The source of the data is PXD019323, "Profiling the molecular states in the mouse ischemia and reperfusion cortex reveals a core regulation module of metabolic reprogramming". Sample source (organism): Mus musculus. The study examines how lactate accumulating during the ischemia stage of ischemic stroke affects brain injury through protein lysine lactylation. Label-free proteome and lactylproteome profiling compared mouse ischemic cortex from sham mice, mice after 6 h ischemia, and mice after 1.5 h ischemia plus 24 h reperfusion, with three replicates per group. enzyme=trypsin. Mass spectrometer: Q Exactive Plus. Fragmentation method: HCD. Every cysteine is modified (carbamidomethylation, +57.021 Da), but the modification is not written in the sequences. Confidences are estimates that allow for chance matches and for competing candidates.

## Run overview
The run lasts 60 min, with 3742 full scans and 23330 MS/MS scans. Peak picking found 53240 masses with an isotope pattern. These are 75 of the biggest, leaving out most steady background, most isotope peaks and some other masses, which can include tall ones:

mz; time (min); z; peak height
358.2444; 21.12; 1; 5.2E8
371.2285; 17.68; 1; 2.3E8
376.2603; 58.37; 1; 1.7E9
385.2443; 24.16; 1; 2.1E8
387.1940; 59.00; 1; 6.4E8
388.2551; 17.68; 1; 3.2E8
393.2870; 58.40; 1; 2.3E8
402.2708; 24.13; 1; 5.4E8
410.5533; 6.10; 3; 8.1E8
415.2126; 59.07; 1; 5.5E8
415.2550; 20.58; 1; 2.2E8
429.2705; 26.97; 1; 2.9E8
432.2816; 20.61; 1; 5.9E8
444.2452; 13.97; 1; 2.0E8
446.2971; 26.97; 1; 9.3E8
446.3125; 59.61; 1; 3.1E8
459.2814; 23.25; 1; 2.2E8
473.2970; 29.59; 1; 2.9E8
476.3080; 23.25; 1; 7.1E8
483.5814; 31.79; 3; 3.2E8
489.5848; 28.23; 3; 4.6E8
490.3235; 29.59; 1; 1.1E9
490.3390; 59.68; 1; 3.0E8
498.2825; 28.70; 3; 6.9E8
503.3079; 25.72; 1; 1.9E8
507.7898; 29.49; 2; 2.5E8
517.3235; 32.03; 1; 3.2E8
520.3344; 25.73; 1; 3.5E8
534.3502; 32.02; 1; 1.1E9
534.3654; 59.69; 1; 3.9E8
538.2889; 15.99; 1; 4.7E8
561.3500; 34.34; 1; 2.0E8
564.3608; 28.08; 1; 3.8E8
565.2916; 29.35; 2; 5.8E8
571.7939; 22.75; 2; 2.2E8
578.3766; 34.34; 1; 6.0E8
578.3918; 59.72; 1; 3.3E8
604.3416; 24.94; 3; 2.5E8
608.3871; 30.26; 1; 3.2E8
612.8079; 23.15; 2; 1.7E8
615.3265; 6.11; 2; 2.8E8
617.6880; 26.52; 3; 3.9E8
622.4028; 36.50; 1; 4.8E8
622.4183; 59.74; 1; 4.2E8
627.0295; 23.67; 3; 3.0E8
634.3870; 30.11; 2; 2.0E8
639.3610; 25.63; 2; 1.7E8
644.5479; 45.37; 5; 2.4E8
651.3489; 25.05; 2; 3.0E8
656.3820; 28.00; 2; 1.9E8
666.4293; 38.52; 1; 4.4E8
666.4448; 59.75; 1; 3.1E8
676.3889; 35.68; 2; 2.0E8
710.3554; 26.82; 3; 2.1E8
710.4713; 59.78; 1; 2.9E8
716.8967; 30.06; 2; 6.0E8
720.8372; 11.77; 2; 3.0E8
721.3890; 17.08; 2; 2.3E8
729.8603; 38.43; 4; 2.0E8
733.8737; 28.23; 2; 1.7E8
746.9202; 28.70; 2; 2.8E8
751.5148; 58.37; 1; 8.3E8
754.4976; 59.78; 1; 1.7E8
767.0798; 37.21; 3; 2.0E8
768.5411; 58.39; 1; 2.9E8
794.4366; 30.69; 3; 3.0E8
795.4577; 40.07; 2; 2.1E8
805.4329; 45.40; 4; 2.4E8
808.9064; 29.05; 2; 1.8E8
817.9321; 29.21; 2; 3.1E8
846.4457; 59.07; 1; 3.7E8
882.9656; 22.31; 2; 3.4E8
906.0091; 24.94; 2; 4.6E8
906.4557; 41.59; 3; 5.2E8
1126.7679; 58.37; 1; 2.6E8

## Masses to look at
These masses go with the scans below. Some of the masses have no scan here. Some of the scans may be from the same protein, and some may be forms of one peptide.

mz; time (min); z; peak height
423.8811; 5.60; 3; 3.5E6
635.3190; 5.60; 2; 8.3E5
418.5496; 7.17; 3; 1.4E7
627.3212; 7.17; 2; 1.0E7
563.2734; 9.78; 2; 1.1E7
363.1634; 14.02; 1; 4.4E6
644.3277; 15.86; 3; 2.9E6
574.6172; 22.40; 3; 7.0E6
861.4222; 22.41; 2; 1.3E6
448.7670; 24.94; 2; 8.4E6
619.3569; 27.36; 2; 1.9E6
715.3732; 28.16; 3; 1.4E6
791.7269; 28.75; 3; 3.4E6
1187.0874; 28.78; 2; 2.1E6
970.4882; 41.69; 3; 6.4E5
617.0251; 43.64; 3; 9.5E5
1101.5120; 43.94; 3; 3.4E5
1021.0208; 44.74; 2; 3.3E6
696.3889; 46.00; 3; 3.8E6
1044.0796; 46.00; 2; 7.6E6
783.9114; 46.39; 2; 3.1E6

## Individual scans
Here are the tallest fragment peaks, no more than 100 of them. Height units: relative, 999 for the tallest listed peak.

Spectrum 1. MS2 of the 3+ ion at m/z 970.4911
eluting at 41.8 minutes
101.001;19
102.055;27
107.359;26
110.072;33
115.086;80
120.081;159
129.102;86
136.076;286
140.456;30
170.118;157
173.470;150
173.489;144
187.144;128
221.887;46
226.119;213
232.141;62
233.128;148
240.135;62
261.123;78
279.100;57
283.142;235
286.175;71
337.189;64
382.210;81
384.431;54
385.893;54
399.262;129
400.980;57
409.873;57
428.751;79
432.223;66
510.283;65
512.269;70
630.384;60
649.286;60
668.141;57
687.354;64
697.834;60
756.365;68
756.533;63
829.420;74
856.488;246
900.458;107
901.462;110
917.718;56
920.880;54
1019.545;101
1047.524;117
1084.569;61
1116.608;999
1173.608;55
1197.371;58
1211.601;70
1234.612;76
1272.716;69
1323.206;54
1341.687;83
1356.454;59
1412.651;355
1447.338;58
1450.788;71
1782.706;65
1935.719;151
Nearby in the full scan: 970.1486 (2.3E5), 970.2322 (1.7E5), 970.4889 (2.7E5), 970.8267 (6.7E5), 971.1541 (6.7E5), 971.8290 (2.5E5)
Plausible peptides:
#1 RGPFELEAFYSDPQGVPYPEAK[hydroxyisobutyryl]IGR	40%
#2 none of these	60%
Ion assignments: {"102.055": "imm E", "120.081": "imm F", "136.076": "imm Y", "226.119": "internal-PQ", "232.141": "y2", "233.128": "internal-PY-CO", "261.123": "internal-PY", "283.142": "internal-PQG", "286.175": "internal-AK[hydroxyisobutyryl]", "382.210": "internal-PQGV", "399.262": "internal-AK[hydroxyisobutyryl]I", "428.751": "y7²⁺", "510.283": "y8²⁺", "512.269": "internal-PEAK[hydroxyisobutyryl]", "630.384": "y5", "697.834": "b12-H2O²⁺", "829.420": "b7", "856.488": "y7", "900.458": "b8", "901.462": "b8 isotope", "1019.545": "y8", "1047.524": "b9", "1116.608": "y9", "1272.716": "y11", "1412.651": "b12"}

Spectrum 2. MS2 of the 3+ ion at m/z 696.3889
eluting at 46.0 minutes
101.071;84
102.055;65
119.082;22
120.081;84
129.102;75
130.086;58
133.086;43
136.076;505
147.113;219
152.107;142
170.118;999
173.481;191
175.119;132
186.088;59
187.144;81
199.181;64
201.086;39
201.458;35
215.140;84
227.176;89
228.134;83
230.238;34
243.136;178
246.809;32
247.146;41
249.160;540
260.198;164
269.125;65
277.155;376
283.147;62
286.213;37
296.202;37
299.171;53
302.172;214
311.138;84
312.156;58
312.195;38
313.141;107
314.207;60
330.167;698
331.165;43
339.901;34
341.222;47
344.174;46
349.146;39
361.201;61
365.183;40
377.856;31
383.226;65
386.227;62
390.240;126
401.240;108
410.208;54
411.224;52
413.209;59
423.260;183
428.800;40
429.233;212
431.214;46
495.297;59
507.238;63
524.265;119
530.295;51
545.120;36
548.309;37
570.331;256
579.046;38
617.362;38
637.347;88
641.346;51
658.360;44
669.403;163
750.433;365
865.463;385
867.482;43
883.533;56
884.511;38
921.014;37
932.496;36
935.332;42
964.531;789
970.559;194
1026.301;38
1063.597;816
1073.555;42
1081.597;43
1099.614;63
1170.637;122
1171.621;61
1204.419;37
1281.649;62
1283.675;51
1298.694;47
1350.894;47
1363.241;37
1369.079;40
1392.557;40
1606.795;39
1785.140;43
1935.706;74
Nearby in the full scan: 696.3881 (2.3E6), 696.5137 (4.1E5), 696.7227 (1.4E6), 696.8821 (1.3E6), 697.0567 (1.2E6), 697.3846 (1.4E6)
Plausible peptides:
#1 YLILNATQAESK[hydroxyisobutyryl]VFYLK	90%
Ion assignments: {"101.071": "imm Q", "102.055": "imm E", "120.081": "imm F", "129.102": "y1-H2O", "130.086": "y1-NH3", "136.076": "imm Y", "147.113": "y1", "249.160": "a2", "260.198": "y2", "277.155": "b2", "299.171": "internal-LNA", "341.222": "internal-ILN", "390.240": "b3", "401.240": "internal-SK[hydroxyisobutyryl]V", "410.208": "internal-VFY", "423.260": "y3", "431.214": "internal-ESK[hydroxyisobutyryl]", "548.309": "internal-SK[hydroxyisobutyryl]VF", "570.331": "y4", "617.362": "b5", "641.346": "y10-NH3²⁺", "669.403": "y5", "883.533": "y6", "970.559": "y7", "1081.597": "y8-H2O", "1099.614": "y8", "1170.637": "y9", "1298.694": "y10"}

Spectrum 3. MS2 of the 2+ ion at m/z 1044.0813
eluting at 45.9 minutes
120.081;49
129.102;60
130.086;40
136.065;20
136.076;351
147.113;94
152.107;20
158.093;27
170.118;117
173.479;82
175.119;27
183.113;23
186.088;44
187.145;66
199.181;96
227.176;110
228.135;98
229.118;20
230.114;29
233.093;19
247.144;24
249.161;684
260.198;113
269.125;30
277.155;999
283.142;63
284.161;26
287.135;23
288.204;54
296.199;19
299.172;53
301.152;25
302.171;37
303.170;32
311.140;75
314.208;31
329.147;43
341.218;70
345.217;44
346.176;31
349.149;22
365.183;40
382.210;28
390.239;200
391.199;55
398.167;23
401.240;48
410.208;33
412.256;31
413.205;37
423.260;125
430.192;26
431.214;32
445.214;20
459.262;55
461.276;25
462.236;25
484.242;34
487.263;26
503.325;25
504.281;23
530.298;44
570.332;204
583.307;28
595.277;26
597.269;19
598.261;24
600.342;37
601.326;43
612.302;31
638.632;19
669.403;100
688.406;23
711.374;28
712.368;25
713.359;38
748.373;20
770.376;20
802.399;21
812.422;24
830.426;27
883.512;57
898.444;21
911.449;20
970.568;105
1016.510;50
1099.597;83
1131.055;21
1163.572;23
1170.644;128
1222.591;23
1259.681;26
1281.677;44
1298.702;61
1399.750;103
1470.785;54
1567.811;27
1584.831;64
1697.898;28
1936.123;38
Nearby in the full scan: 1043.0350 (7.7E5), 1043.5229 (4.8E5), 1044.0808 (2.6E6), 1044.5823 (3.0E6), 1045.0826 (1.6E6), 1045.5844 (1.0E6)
The same neutral mass as scan 2, in a different charge state and at about the same time. Shared peaks include scan 2's y2, y3, y4, y5, y7, y8, y9 and y10.
Plausible peptides:
#1 YLILNATQAESK[hydroxyisobutyryl]VFYLK	90%
Ion assignments: {"120.081": "imm F", "129.102": "y1-H2O", "130.086": "y1-NH3", "136.076": "imm Y", "147.113": "y1", "158.093": "internal-NA-CO", "186.088": "internal-NA", "199.181": "internal-LI-CO", "227.176": "internal-LI", "228.135": "internal-LN", "230.114": "internal-TQ", "247.144": "internal-VF", "249.161": "a2", "260.198": "y2", "269.125": "internal-NAT-H2O", "277.155": "b2", "283.142": "internal-ATQ-H2O", "284.161": "internal-SK[hydroxyisobutyryl]-H2O", "287.135": "internal-NAT", "299.172": "internal-LNA", "301.152": "internal-ATQ", "302.171": "internal-SK[hydroxyisobutyryl]", "311.140": "internal-FY", "314.208": "internal-K[hydroxyisobutyryl]V", "329.147": "internal-QAE", "341.218": "internal-ILN", "390.239": "b3", "401.240": "internal-SK[hydroxyisobutyryl]V", "410.208": "internal-VFY", "412.256": "internal-ILNA", "413.205": "internal-ESK[hydroxyisobutyryl]-H2O", "423.260": "y3", "430.192": "internal-TQAE", "431.214": "internal-ESK[hydroxyisobutyryl]", "461.276": "internal-K[hydroxyisobutyryl]VF", "503.325": "b4", "570.332": "y4", "600.342": "b5-NH3", "669.403": "y5", "688.406": "b6", "970.568": "y7", "1099.597": "y8", "1170.644": "y9", "1281.677": "y10-NH3", "1298.702": "y10", "1399.750": "y11", "1470.785": "y12", "1567.811": "y13-NH3", "1584.831": "y13", "1697.898": "y14"}

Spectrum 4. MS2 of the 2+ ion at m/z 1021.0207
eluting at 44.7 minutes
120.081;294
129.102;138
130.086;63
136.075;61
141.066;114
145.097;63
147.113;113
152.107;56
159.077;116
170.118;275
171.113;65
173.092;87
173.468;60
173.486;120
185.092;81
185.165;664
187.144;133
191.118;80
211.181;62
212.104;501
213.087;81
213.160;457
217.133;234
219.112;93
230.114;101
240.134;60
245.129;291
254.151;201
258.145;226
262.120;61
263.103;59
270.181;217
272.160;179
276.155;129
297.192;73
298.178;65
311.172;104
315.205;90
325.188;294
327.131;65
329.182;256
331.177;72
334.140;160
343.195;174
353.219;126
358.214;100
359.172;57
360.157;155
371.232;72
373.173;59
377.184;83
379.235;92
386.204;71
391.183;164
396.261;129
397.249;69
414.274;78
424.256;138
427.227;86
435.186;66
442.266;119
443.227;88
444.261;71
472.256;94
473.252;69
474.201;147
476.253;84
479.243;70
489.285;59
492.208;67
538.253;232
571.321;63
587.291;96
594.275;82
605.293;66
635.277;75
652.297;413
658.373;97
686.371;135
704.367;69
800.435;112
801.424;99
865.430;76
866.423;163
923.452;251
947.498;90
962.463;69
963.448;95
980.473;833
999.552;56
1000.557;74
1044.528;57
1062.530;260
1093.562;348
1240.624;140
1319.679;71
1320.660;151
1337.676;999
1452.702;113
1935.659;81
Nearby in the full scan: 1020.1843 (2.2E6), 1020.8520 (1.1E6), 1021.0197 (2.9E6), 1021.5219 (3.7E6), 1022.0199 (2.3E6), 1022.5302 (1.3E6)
Plausible peptides:
#1 VLGTAFDPFLGGK[hydroxyisobutyryl]NFDEK	90%
Ion assignments: {"120.081": "imm F", "129.102": "y1-H2O", "130.086": "y1-NH3", "141.066": "internal-GT-H2O", "145.097": "internal-TA-CO", "147.113": "y1", "159.077": "internal-GT", "171.113": "internal-LG", "173.092": "internal-TA", "185.092": "internal-DP-CO", "185.165": "a2", "191.118": "internal-AF-CO", "212.104": "internal-GTA-H2O", "213.087": "internal-DP", "213.160": "b2", "217.133": "internal-PF-CO", "219.112": "internal-AF", "230.114": "internal-GTA", "245.129": "internal-PF", "258.145": "y2-H2O", "262.120": "internal-NF", "263.103": "internal-FD", "270.181": "b3", "272.160": "internal-GK[hydroxyisobutyryl]", "276.155": "y2", "329.182": "internal-K[hydroxyisobutyryl]N", "334.140": "internal-AFD", "353.219": "b4-H2O", "358.214": "internal-PFL", "360.157": "internal-FDP", "371.232": "b4", "373.173": "y3-H2O", "377.184": "internal-GTAF", "386.204": "internal-GK[hydroxyisobutyryl]N", "391.183": "y3", "414.274": "a5", "424.256": "b5-H2O", "435.186": "internal-TAFD", "442.266": "b5", "443.227": "internal-GGK[hydroxyisobutyryl]N", "472.256": "internal-PFLGG", "476.253": "internal-K[hydroxyisobutyryl]NF", "538.253": "y4", "571.321": "b6-H2O", "635.277": "y5-NH3", "652.297": "y5", "686.371": "b13-H2O²⁺", "704.367": "b7", "801.424": "b8", "866.423": "y6", "923.452": "y7", "962.463": "y8-H2O", "963.448": "y8-NH3", "980.473": "y8", "1093.562": "y9", "1240.624": "y10", "1319.679": "y11-H2O", "1320.660": "y11-NH3", "1337.676": "y11", "1452.702": "y12"}

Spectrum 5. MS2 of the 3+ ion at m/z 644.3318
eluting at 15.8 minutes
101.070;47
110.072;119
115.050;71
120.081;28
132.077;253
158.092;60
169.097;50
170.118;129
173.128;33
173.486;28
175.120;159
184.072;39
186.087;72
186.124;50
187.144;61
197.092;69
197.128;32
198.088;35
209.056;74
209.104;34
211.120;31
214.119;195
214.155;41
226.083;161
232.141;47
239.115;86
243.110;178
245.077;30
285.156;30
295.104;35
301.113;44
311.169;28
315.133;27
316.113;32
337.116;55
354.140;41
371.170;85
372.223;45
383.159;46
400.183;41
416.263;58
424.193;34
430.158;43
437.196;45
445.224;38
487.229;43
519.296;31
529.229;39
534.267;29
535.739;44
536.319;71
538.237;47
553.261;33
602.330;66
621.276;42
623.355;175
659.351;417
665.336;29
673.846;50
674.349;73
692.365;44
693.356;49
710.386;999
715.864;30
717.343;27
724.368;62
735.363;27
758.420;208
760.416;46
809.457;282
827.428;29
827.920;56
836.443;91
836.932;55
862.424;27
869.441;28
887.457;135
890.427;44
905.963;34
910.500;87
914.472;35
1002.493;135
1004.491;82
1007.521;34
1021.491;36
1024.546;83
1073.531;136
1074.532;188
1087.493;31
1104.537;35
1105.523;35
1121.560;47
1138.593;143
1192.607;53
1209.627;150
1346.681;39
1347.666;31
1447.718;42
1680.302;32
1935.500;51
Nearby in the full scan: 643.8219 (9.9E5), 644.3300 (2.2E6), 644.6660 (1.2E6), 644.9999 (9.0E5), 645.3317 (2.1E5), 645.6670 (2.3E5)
Plausible peptides:
#1 NQQITHANNTVSSFK[hydroxyisobutyryl]R	90%
Ion assignments: {"101.070": "imm Q", "110.072": "imm H", "120.081": "imm F", "158.092": "y1-NH3", "175.120": "y1", "186.087": "internal-AN", "209.104": "internal-HA", "211.120": "internal-TH-CO", "226.083": "b2-NH3", "239.115": "internal-TH", "243.110": "b2", "354.140": "b3-NH3", "371.170": "b3", "372.223": "y2-NH3", "424.193": "internal-THAN", "445.224": "b8-H2O²⁺", "519.296": "y3-NH3", "536.319": "y3", "553.261": "b10-NH3²⁺", "623.355": "y4", "665.336": "y11-NH3²⁺", "673.846": "y11²⁺", "674.349": "y11²⁺ isotope", "692.365": "y5-H2O", "693.356": "y5-NH3", "710.386": "y5", "715.864": "y12-NH3²⁺", "724.368": "y12²⁺", "809.457": "y6", "890.427": "b8-NH3", "910.500": "y7", "1007.521": "y8-NH3", "1021.491": "b9", "1024.546": "y8", "1104.537": "b10-H2O", "1105.523": "b10-NH3", "1121.560": "y9-NH3", "1138.593": "y9", "1192.607": "y10-NH3", "1209.627": "y10", "1346.681": "y11", "1447.718": "y12"}

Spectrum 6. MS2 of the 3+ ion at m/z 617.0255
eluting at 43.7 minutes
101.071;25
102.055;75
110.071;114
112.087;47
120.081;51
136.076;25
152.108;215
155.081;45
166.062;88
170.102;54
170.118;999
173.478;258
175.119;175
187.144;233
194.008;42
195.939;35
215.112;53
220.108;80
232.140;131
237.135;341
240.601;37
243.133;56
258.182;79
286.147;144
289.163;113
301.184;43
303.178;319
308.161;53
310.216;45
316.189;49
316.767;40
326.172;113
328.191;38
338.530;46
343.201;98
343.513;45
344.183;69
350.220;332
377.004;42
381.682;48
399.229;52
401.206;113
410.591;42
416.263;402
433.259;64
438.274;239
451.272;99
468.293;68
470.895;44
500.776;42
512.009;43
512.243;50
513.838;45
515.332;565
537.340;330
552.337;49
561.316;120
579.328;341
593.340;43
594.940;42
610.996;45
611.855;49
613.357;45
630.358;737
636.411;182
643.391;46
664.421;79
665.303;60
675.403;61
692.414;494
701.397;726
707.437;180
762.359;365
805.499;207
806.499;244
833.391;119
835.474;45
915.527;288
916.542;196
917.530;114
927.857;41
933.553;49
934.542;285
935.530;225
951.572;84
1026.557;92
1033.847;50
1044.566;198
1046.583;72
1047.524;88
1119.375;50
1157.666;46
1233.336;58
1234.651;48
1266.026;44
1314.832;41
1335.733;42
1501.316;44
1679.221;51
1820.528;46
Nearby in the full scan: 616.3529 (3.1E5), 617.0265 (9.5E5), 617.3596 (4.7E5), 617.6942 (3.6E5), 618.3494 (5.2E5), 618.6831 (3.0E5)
Plausible peptides:
#1 VHLTQLLEK[hydroxyisobutyryl]ADVIAGR	90%
Ion assignments: {"101.071": "imm Q", "102.055": "imm E", "110.071": "imm H", "112.087": "imm R-NH3", "175.119": "y1", "215.112": "y2-NH3", "232.140": "y2", "237.135": "b2", "243.133": "internal-LE", "286.147": "y3-NH3", "303.178": "y3", "316.189": "internal-EK[hydroxyisobutyryl]-CO", "326.172": "internal-EK[hydroxyisobutyryl]-H2O", "343.201": "internal-LTQ", "344.183": "internal-EK[hydroxyisobutyryl]", "350.220": "b3", "401.206": "internal-K[hydroxyisobutyryl]AD", "416.263": "y4", "433.259": "b4-H2O", "451.272": "b4", "515.332": "y5", "561.316": "b5-H2O", "579.328": "b5", "630.358": "y6", "664.421": "a6", "692.414": "b6", "701.397": "y7", "805.499": "b7", "915.527": "y8", "934.542": "b8", "1026.557": "y9-H2O", "1044.566": "y9", "1157.666": "y10"}

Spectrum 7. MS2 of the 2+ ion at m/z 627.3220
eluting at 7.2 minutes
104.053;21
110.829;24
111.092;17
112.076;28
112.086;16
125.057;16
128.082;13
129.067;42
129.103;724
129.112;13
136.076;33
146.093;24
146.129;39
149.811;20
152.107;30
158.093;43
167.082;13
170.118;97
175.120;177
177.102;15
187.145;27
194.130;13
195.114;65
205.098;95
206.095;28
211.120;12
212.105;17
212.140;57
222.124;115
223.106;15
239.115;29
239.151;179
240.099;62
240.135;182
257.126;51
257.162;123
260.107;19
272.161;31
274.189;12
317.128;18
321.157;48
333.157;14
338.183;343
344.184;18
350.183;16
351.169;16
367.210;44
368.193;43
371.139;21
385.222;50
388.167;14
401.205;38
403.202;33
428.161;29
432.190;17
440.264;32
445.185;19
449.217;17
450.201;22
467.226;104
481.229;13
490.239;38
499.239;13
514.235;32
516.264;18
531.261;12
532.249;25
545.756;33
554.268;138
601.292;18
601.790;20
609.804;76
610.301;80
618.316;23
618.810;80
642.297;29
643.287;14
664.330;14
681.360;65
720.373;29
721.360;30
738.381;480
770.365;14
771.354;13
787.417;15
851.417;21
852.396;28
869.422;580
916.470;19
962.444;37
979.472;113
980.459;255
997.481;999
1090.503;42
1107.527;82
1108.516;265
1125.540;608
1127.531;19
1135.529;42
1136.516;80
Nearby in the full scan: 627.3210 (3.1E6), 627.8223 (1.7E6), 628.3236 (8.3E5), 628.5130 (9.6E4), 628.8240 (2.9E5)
Plausible peptides:
#1 KQQMGK[hydroxyisobutyryl]EYR	90%
Ion assignments: {"104.053": "imm M", "112.086": "imm R-NH3", "136.076": "imm Y", "158.093": "y1-NH3", "175.120": "y1", "239.151": "b2-H2O", "240.135": "b2-NH3", "257.126": "internal-QQ", "257.162": "b2", "260.107": "internal-QM", "272.161": "internal-GK[hydroxyisobutyryl]", "317.128": "internal-QMG", "321.157": "y2-NH3", "338.183": "y2", "344.184": "internal-K[hydroxyisobutyryl]E", "367.210": "b3-H2O", "368.193": "b3-NH3", "385.222": "b3", "388.167": "internal-QQM", "401.205": "internal-GK[hydroxyisobutyryl]E", "403.202": "internal-MGK[hydroxyisobutyryl]", "445.185": "internal-QQMG", "449.217": "y3-H2O", "450.201": "y3-NH3", "467.226": "y3", "490.239": "y7-H2O²⁺", "516.264": "b4", "531.261": "b8-H2O²⁺", "532.249": "internal-MGK[hydroxyisobutyryl]E", "554.268": "y8-H2O²⁺", "618.316": "parent-H2O²⁺", "618.810": "parent-NH3²⁺", "664.330": "y4-NH3", "681.360": "y4", "720.373": "y5-H2O", "721.360": "y5-NH3", "738.381": "y5", "787.417": "b6", "851.417": "y6-H2O", "852.396": "y6-NH3", "869.422": "y6", "979.472": "y7-H2O", "980.459": "y7-NH3", "997.481": "y7", "1107.527": "y8-H2O", "1108.516": "y8-NH3", "1125.540": "y8"}

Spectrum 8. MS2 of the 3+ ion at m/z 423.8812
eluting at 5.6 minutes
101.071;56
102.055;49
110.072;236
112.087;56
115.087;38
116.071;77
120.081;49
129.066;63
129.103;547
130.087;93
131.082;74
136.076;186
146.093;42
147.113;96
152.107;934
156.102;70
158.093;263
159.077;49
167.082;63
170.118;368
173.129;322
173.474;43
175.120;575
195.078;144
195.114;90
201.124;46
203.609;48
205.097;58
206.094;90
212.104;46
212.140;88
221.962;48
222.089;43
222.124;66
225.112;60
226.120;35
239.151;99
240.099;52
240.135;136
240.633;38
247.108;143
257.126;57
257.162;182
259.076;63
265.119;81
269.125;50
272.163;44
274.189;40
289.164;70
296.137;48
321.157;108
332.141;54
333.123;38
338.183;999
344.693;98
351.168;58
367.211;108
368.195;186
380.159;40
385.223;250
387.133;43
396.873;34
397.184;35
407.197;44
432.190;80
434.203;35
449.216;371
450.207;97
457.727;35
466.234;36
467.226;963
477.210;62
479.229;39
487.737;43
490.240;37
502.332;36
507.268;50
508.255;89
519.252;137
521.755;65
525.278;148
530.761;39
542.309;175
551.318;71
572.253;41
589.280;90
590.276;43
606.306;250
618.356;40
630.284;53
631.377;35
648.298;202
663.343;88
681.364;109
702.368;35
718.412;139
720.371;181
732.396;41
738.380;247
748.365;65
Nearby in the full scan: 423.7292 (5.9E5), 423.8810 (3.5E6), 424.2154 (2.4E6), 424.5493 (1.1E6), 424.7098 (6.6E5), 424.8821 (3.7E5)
Relative to scan 7, this peptide measures about 15.99 Da heavier. Recurring here: that scan's b2, b3, y1, y2, y3, y4 and y5.
Plausible peptides:
#1 KQQM[Oxidation]GK[hydroxyisobutyryl]EYR	90%
Ion assignments: {"101.071": "imm Q", "102.055": "imm E", "112.087": "imm R-NH3", "136.076": "imm Y", "158.093": "y1-NH3", "175.120": "y1", "225.112": "y3-H2O²⁺", "239.151": "b2-H2O", "240.135": "b2-NH3", "257.126": "internal-QQ", "257.162": "b2", "272.163": "internal-GK[hydroxyisobutyryl]", "321.157": "y2-NH3", "333.123": "internal-QM[Oxidation]G", "338.183": "y2", "367.211": "b3-H2O", "368.195": "b3-NH3", "385.223": "b3", "434.203": "y6-H2O²⁺", "449.216": "y3-H2O", "457.727": "b7-H2O²⁺", "467.226": "y3", "525.278": "b5-CH4SO", "572.253": "b5-NH3", "589.280": "b5", "663.343": "y4-H2O", "681.364": "y4", "720.371": "y5-H2O", "738.380": "y5"}

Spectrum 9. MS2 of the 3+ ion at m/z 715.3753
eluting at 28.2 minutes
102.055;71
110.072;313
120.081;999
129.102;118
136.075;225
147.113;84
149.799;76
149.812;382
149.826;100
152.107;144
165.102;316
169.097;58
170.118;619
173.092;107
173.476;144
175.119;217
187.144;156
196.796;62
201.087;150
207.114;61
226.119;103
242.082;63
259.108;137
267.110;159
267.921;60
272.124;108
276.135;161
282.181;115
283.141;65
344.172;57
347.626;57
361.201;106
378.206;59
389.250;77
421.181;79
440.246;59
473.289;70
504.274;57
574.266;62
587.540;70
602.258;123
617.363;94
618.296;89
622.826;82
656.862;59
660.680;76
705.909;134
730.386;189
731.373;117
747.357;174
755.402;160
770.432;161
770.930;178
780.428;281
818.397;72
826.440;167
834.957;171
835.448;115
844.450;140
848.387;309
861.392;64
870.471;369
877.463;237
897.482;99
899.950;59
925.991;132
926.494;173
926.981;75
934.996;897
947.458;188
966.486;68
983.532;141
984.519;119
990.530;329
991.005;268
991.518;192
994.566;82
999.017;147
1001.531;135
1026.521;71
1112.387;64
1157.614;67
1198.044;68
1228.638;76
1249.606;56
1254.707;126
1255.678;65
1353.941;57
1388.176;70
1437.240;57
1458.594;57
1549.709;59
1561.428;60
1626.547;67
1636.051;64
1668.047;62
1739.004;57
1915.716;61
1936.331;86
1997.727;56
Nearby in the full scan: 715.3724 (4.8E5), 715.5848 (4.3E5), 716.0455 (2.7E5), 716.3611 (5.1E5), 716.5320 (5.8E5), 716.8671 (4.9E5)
Plausible peptides:
#1 FQEAEERPK[hydroxyisobutyryl]VLEELGQR	80%
#2 none of these	20%
Ion assignments: {"102.055": "imm E", "120.081": "imm F", "175.119": "y1", "259.108": "b2-NH3", "276.135": "b2", "473.289": "y4", "705.909": "y11²⁺", "731.373": "y6", "770.432": "y12²⁺", "770.930": "y12²⁺ isotope", "826.440": "y7-H2O", "834.957": "y13²⁺", "844.450": "y7", "870.471": "y14²⁺", "925.991": "y15-H2O²⁺", "926.494": "y8-NH3", "934.996": "y15²⁺", "999.017": "y16²⁺", "1254.707": "y10"}

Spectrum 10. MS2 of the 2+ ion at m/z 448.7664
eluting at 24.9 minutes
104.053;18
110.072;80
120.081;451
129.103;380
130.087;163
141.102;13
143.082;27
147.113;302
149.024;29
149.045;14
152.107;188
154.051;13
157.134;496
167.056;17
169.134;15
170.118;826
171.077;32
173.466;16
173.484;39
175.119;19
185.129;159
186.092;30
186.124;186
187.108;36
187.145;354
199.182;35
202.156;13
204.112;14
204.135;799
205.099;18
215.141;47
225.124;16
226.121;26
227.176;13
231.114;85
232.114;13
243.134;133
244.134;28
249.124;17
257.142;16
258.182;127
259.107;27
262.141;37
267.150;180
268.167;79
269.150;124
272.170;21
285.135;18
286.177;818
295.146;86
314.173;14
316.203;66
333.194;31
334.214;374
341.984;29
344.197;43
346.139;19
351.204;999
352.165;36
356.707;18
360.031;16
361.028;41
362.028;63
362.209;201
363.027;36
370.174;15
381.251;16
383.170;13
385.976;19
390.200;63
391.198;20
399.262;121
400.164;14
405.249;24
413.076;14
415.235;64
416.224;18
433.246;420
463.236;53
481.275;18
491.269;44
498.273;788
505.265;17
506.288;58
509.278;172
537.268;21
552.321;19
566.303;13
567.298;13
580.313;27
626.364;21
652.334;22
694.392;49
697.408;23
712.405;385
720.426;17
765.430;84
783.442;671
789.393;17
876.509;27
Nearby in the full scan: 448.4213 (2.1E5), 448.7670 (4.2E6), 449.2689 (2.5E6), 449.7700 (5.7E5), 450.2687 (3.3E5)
Plausible peptides:
#1 IAK[hydroxyisobutyryl]FFGK	90%
Ion assignments: {"120.081": "imm F", "129.103": "y1-H2O", "130.087": "y1-NH3", "147.113": "y1", "157.134": "a2", "185.129": "b2", "186.124": "y2-H2O", "187.108": "y2-NH3", "204.135": "y2", "205.099": "internal-FG", "258.182": "internal-AK[hydroxyisobutyryl]-CO", "267.150": "internal-FF-CO", "286.177": "internal-AK[hydroxyisobutyryl]", "295.146": "internal-FF", "333.194": "y3-H2O", "334.214": "internal-K[hydroxyisobutyryl]F-CO", "351.204": "y3", "352.165": "internal-FFG", "356.707": "y5²⁺", "362.209": "internal-K[hydroxyisobutyryl]F", "381.251": "b3-H2O", "399.262": "b3", "433.246": "internal-AK[hydroxyisobutyryl]F", "498.273": "y4", "509.278": "internal-K[hydroxyisobutyryl]FF", "566.303": "internal-K[hydroxyisobutyryl]FFG", "580.313": "internal-AK[hydroxyisobutyryl]FF", "712.405": "y5", "783.442": "y6"}

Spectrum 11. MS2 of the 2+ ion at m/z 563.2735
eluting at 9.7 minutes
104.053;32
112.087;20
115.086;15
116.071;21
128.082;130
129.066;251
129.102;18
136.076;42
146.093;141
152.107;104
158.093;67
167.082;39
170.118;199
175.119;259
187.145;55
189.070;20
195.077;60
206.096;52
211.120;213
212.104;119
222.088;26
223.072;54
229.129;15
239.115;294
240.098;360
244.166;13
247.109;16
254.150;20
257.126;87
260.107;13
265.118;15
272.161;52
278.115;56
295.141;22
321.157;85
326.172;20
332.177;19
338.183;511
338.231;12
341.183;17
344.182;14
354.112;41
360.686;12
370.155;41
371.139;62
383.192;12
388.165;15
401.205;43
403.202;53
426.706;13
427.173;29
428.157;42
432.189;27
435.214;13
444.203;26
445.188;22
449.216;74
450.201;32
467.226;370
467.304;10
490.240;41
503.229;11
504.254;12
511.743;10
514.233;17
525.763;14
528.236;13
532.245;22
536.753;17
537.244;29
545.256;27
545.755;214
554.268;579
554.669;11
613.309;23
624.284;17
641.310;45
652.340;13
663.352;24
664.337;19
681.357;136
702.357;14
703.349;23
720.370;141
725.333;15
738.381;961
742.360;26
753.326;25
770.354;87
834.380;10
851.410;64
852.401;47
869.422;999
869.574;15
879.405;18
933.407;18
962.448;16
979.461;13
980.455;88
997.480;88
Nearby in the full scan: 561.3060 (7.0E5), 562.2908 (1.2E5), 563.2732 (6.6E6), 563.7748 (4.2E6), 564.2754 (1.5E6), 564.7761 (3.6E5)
Relative to scan 7, this peptide measures about 128.10 Da lighter. The peaks in common include that scan's y1, y2, y3, y4, y5, y6 and y7. Shifted by that mass: scan 7's b3 to 257.126 (b2 here), b4 to 388.165 (b3 here).
Plausible peptides:
#1 QQMGK[hydroxyisobutyryl]EYR	90%
Ion assignments: {"104.053": "imm M", "112.087": "imm R-NH3", "136.076": "imm Y", "158.093": "y1-NH3", "175.119": "y1", "189.070": "internal-MG", "229.129": "a2", "239.115": "b2-H2O", "240.098": "b2-NH3", "244.166": "internal-GK[hydroxyisobutyryl]-CO", "257.126": "b2", "260.107": "internal-QM", "272.161": "internal-GK[hydroxyisobutyryl]", "321.157": "y2-NH3", "326.172": "internal-K[hydroxyisobutyryl]E-H2O", "332.177": "y4-H2O²⁺", "338.183": "y2", "341.183": "y4²⁺", "344.182": "internal-K[hydroxyisobutyryl]E", "360.686": "y5-H2O²⁺", "370.155": "b3-H2O", "371.139": "b3-NH3", "383.192": "internal-GK[hydroxyisobutyryl]E-H2O", "388.165": "b3", "401.205": "internal-GK[hydroxyisobutyryl]E", "403.202": "internal-MGK[hydroxyisobutyryl]", "426.706": "y6-NH3²⁺", "427.173": "b4-H2O", "428.157": "b4-NH3", "435.214": "y6²⁺", "445.188": "b4", "449.216": "y3-H2O", "450.201": "y3-NH3", "467.226": "y3", "490.240": "y7-H2O²⁺", "532.245": "internal-MGK[hydroxyisobutyryl]E", "554.268": "parent-H2O²⁺", "641.310": "b5-H2O", "663.352": "y4-H2O", "664.337": "y4-NH3", "681.357": "y4", "720.370": "y5-H2O", "738.381": "y5", "770.354": "b6-H2O", "851.410": "y6-H2O", "852.401": "y6-NH3", "869.422": "y6", "979.461": "y7-H2O", "980.455": "y7-NH3", "997.480": "y7"}

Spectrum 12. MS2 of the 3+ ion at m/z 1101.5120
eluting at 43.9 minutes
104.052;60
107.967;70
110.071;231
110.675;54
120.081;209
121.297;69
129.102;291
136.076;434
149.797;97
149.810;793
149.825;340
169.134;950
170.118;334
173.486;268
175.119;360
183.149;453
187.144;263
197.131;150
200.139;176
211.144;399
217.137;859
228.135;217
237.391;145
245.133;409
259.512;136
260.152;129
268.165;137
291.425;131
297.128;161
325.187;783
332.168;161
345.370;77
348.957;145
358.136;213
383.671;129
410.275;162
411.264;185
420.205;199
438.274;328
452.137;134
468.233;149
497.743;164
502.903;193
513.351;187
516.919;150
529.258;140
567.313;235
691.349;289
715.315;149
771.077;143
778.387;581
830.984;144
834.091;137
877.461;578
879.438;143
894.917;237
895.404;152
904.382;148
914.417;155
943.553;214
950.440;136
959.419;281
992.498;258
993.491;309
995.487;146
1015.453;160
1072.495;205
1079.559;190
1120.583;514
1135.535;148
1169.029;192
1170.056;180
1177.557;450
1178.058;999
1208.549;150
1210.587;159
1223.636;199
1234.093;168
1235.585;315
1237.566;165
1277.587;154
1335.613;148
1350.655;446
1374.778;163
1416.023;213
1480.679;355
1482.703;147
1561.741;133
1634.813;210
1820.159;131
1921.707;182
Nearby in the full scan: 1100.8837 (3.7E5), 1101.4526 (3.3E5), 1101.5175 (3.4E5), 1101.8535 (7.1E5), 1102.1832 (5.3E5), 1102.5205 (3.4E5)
Plausible peptides:
#1 LMSSNSTDLPLNIECFMNDKDVSGK[hydroxyisobutyryl]MNR	85%
#2 none of these	15%
Ion assignments: {"104.052": "imm M", "120.081": "imm F", "175.119": "y1", "217.137": "a2", "245.133": "b2", "325.187": "internal-PLN", "332.168": "b3", "420.205": "y3", "438.274": "internal-LPLN", "567.313": "internal-PLNIE", "691.349": "y5", "778.387": "y6", "877.461": "y7", "992.498": "y8", "1015.453": "y16²⁺", "1072.495": "y17²⁺", "1120.583": "y9", "1169.029": "y19-NH3²⁺", "1177.557": "y19²⁺", "1178.058": "y19²⁺ isotope", "1234.093": "y20²⁺", "1235.585": "y10", "1480.679": "y12"}

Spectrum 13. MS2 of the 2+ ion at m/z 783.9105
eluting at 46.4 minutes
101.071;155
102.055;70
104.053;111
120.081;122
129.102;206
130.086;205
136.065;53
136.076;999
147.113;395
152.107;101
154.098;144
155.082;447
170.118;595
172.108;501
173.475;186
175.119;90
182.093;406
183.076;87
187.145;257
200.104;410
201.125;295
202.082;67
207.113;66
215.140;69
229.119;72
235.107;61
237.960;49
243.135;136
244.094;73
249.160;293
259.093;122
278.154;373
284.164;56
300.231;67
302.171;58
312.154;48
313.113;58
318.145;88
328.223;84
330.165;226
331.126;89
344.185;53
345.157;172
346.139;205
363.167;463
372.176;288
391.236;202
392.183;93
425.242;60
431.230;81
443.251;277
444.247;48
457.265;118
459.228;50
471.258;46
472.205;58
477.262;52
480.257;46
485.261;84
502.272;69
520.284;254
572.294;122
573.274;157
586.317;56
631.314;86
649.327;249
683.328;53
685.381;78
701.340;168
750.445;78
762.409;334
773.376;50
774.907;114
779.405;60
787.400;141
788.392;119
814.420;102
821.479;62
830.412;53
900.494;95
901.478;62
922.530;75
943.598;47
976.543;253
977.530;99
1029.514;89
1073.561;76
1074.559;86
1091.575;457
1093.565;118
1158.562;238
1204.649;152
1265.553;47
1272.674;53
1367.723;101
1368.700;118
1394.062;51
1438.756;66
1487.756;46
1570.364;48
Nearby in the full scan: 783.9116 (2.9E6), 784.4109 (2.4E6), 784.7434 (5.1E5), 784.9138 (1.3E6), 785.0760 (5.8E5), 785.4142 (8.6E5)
Plausible peptides:
#1 QAYIDK[hydroxyisobutyryl]LEELMK	90%
Ion assignments: {"101.071": "a1", "102.055": "imm E", "104.053": "imm M", "129.102": "y1-H2O", "130.086": "y1-NH3", "136.076": "imm Y", "147.113": "y1", "172.108": "a2", "182.093": "b2-H2O", "183.076": "b2-NH3", "200.104": "b2", "201.125": "internal-ID-CO", "207.113": "internal-AY-CO", "215.140": "internal-LE-CO", "229.119": "internal-ID", "235.107": "internal-AY", "243.135": "internal-LE", "259.093": "internal-EE", "278.154": "y2", "300.231": "internal-K[hydroxyisobutyryl]L-CO", "302.171": "internal-DK[hydroxyisobutyryl]-CO", "328.223": "internal-K[hydroxyisobutyryl]L", "330.165": "internal-DK[hydroxyisobutyryl]", "345.157": "b3-H2O", "346.139": "b3-NH3", "363.167": "b3", "372.176": "internal-LEE", "391.236": "y3", "392.183": "internal-YID", "443.251": "internal-IDK[hydroxyisobutyryl]", "457.265": "internal-K[hydroxyisobutyryl]LE", "459.228": "b4-NH3", "480.257": "y7-NH3²⁺", "485.261": "internal-LEEL", "502.272": "y4-H2O", "520.284": "y4", "572.294": "internal-DK[hydroxyisobutyryl]LE", "573.274": "b5-H2O", "631.314": "y5-H2O", "649.327": "y5", "762.409": "y6", "774.907": "parent-H2O²⁺", "787.400": "b6-H2O", "788.392": "b6-NH3", "900.494": "b7-H2O", "901.478": "b7-NH3", "976.543": "y7", "1073.561": "y8-H2O", "1074.559": "y8-NH3", "1091.575": "y8", "1158.562": "b9-H2O", "1204.649": "y9", "1367.723": "y10", "1438.756": "y11"}

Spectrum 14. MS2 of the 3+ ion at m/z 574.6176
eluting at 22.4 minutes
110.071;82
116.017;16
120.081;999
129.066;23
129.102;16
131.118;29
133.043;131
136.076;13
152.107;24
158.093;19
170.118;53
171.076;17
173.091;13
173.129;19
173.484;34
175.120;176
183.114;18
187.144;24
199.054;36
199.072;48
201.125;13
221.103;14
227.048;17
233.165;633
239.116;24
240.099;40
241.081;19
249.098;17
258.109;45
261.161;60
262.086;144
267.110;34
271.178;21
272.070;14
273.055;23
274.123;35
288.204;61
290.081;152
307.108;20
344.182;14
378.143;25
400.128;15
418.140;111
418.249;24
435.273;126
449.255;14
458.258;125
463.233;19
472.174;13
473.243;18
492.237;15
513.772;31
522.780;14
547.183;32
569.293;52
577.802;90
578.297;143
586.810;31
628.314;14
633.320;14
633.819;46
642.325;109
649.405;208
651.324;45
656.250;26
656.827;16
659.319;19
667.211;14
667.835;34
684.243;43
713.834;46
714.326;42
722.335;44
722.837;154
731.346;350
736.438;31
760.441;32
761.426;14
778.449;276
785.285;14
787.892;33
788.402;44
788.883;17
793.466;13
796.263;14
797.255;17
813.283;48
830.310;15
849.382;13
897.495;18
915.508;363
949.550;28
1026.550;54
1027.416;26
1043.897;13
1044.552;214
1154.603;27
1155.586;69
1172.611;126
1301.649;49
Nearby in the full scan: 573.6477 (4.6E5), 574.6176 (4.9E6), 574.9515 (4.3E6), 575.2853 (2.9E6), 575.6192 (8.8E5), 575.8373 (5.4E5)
Plausible peptides:
#1 FICEQEHEK[hydroxyisobutyryl]FLR	90%
Ion assignments: {"110.071": "imm H", "120.081": "imm F", "133.043": "imm C(cam)", "158.093": "y1-NH3", "175.120": "y1", "233.165": "a2", "239.116": "internal-EH-CO", "240.099": "internal-EQ-H2O", "249.098": "internal-EH-H2O", "258.109": "internal-EQ", "261.161": "b2", "262.086": "internal-CE-CO", "267.110": "internal-EH", "271.178": "y2-NH3", "272.070": "internal-CE-H2O", "274.123": "internal-IC", "288.204": "y2", "290.081": "internal-CE", "344.182": "internal-EK[hydroxyisobutyryl]", "400.128": "internal-CEQ-H2O", "418.140": "internal-CEQ", "418.249": "y3-NH3", "435.273": "y3", "449.255": "y6-H2O²⁺", "458.258": "y6²⁺", "513.772": "y7-H2O²⁺", "522.780": "y7²⁺", "547.183": "internal-CEQE", "577.802": "y8-H2O²⁺", "578.297": "y8-NH3²⁺", "586.810": "y8²⁺", "628.314": "internal-HEK[hydroxyisobutyryl]F", "642.325": "y9-H2O²⁺", "649.405": "y4", "651.324": "y9²⁺", "722.335": "y10-H2O²⁺", "722.837": "y10-NH3²⁺", "731.346": "y10²⁺", "760.441": "y5-H2O", "761.426": "y5-NH3", "778.449": "y5", "787.892": "y11²⁺", "897.495": "y6-H2O", "915.508": "y6", "1026.550": "y7-H2O", "1044.552": "y7", "1154.603": "y8-H2O", "1155.586": "y8-NH3", "1172.611": "y8", "1301.649": "y9"}

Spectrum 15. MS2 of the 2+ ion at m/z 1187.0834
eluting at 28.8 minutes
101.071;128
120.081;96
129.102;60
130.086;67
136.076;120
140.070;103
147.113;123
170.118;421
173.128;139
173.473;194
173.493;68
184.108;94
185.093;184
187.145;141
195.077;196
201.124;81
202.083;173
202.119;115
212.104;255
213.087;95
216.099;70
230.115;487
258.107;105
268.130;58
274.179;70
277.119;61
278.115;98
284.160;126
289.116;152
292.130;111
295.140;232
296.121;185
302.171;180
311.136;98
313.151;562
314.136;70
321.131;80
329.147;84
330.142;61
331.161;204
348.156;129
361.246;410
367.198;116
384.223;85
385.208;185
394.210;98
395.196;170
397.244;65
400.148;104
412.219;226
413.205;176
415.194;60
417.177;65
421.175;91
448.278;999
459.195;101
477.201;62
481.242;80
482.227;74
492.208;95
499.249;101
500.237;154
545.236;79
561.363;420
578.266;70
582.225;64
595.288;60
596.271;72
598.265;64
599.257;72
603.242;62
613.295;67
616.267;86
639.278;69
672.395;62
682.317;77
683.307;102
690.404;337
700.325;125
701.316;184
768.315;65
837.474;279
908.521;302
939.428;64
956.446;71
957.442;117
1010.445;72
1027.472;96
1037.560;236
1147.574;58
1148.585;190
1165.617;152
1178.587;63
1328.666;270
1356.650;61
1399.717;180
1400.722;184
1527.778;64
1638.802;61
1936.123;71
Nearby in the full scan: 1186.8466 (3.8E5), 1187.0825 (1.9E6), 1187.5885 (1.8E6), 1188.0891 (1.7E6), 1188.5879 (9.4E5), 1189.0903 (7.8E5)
Plausible peptides:
#1 QTTVSNSQQAYQEAFEISK[hydroxyisobutyryl]K	90%
Ion assignments: {"101.071": "a1", "120.081": "imm F", "129.102": "y1-H2O", "130.086": "y1-NH3", "136.076": "imm Y", "147.113": "y1", "173.128": "internal-TV-CO", "201.124": "internal-TV", "202.083": "internal-SN", "202.119": "a2", "212.104": "b2-H2O", "213.087": "b2-NH3", "216.099": "internal-SQ", "230.115": "b2", "258.107": "internal-QE", "274.179": "internal-SK[hydroxyisobutyryl]-CO", "277.119": "internal-FE", "284.160": "internal-SK[hydroxyisobutyryl]-H2O", "289.116": "internal-SNS", "292.130": "internal-YQ", "302.171": "internal-SK[hydroxyisobutyryl]", "311.136": "internal-QEA-H2O", "313.151": "b3-H2O", "314.136": "b3-NH3", "329.147": "internal-QEA", "330.142": "internal-NSQ", "331.161": "b3", "348.156": "internal-EAF", "361.246": "y2", "412.219": "b4-H2O", "413.205": "b4-NH3", "415.194": "internal-SQQA", "417.177": "internal-SNSQ", "421.175": "internal-YQE", "448.278": "y3", "477.201": "internal-EAFE", "492.208": "internal-AYQE", "499.249": "b5-H2O", "500.237": "b5-NH3", "561.363": "y4", "613.295": "b6-H2O", "672.395": "y5-H2O", "690.404": "y5", "700.325": "b7-H2O", "701.316": "b7-NH3", "837.474": "y6", "908.521": "y7", "956.446": "b9-H2O", "957.442": "b9-NH3", "1027.472": "b10-H2O", "1037.560": "y8", "1148.585": "y9-NH3", "1165.617": "y9", "1178.587": "parent-NH3²⁺", "1328.666": "y10", "1399.717": "y11", "1400.722": "y11 isotope", "1527.778": "y12", "1638.802": "y13-NH3"}

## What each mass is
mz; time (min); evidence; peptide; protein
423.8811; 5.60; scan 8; KQQM[Oxidation]GK[hydroxyisobutyryl]EYR; Ywhab
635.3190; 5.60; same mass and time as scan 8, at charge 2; KQQM[Oxidation]GK[hydroxyisobutyryl]EYR; Ywhab
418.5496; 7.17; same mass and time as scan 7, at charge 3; KQQMGK[hydroxyisobutyryl]EYR; Ywhab
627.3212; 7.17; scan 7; KQQMGK[hydroxyisobutyryl]EYR; Ywhab
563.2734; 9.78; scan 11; QQMGK[hydroxyisobutyryl]EYR; Ywhab
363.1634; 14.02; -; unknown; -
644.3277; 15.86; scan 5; NQQITHANNTVSSFK[hydroxyisobutyryl]R; Hsph1
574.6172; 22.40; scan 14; FICEQEHEK[hydroxyisobutyryl]FLR; Hsph1
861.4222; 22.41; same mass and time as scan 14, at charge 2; FICEQEHEK[hydroxyisobutyryl]FLR; Hsph1
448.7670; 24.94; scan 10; IAK[hydroxyisobutyryl]FFGK; Hsph1
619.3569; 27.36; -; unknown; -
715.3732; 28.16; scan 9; FQEAEERPK[hydroxyisobutyryl]VLEELGQR (uncertain); Hsph1, if the peptide is right
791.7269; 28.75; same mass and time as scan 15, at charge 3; QTTVSNSQQAYQEAFEISK[hydroxyisobutyryl]K; Ywhab
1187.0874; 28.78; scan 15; QTTVSNSQQAYQEAFEISK[hydroxyisobutyryl]K; Ywhab
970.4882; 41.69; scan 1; RGPFELEAFYSDPQGVPYPEAK[hydroxyisobutyryl]IGR (only a guess); Hsph1, if the peptide is right
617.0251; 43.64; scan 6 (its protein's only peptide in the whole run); VHLTQLLEK[hydroxyisobutyryl]ADVIAGR; Phyhipl (rests on one peptide)
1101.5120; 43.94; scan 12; LMSSNSTDLPLNIECFMNDKDVSGK[hydroxyisobutyryl]MNR; Hsph1
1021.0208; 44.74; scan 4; VLGTAFDPFLGGK[hydroxyisobutyryl]NFDEK; Hsph1
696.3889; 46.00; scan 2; YLILNATQAESK[hydroxyisobutyryl]VFYLK; Ywhab
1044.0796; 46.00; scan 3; YLILNATQAESK[hydroxyisobutyryl]VFYLK; Ywhab
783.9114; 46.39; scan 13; QAYIDK[hydroxyisobutyryl]LEELMK; Hsph1

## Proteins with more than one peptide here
- Scans 2, 3, 7, 8, 11 and 15: 4 peptides of 14-3-3 protein beta/alpha (Ywhab, Q9CQV8). These scans cover residues 77-85, 106-122 and 141-160 of its 246 residues.
- Scans 4, 5, 10, 12, 13 and 14: 6 peptides of Heat shock protein 105 kDa (Hsph1, Q61699). These scans cover residues 54-69, 222-239, 276-303, 354-360, 657-668 and 687-698 of its 858 residues. Scans 1 and 9 may belong here too.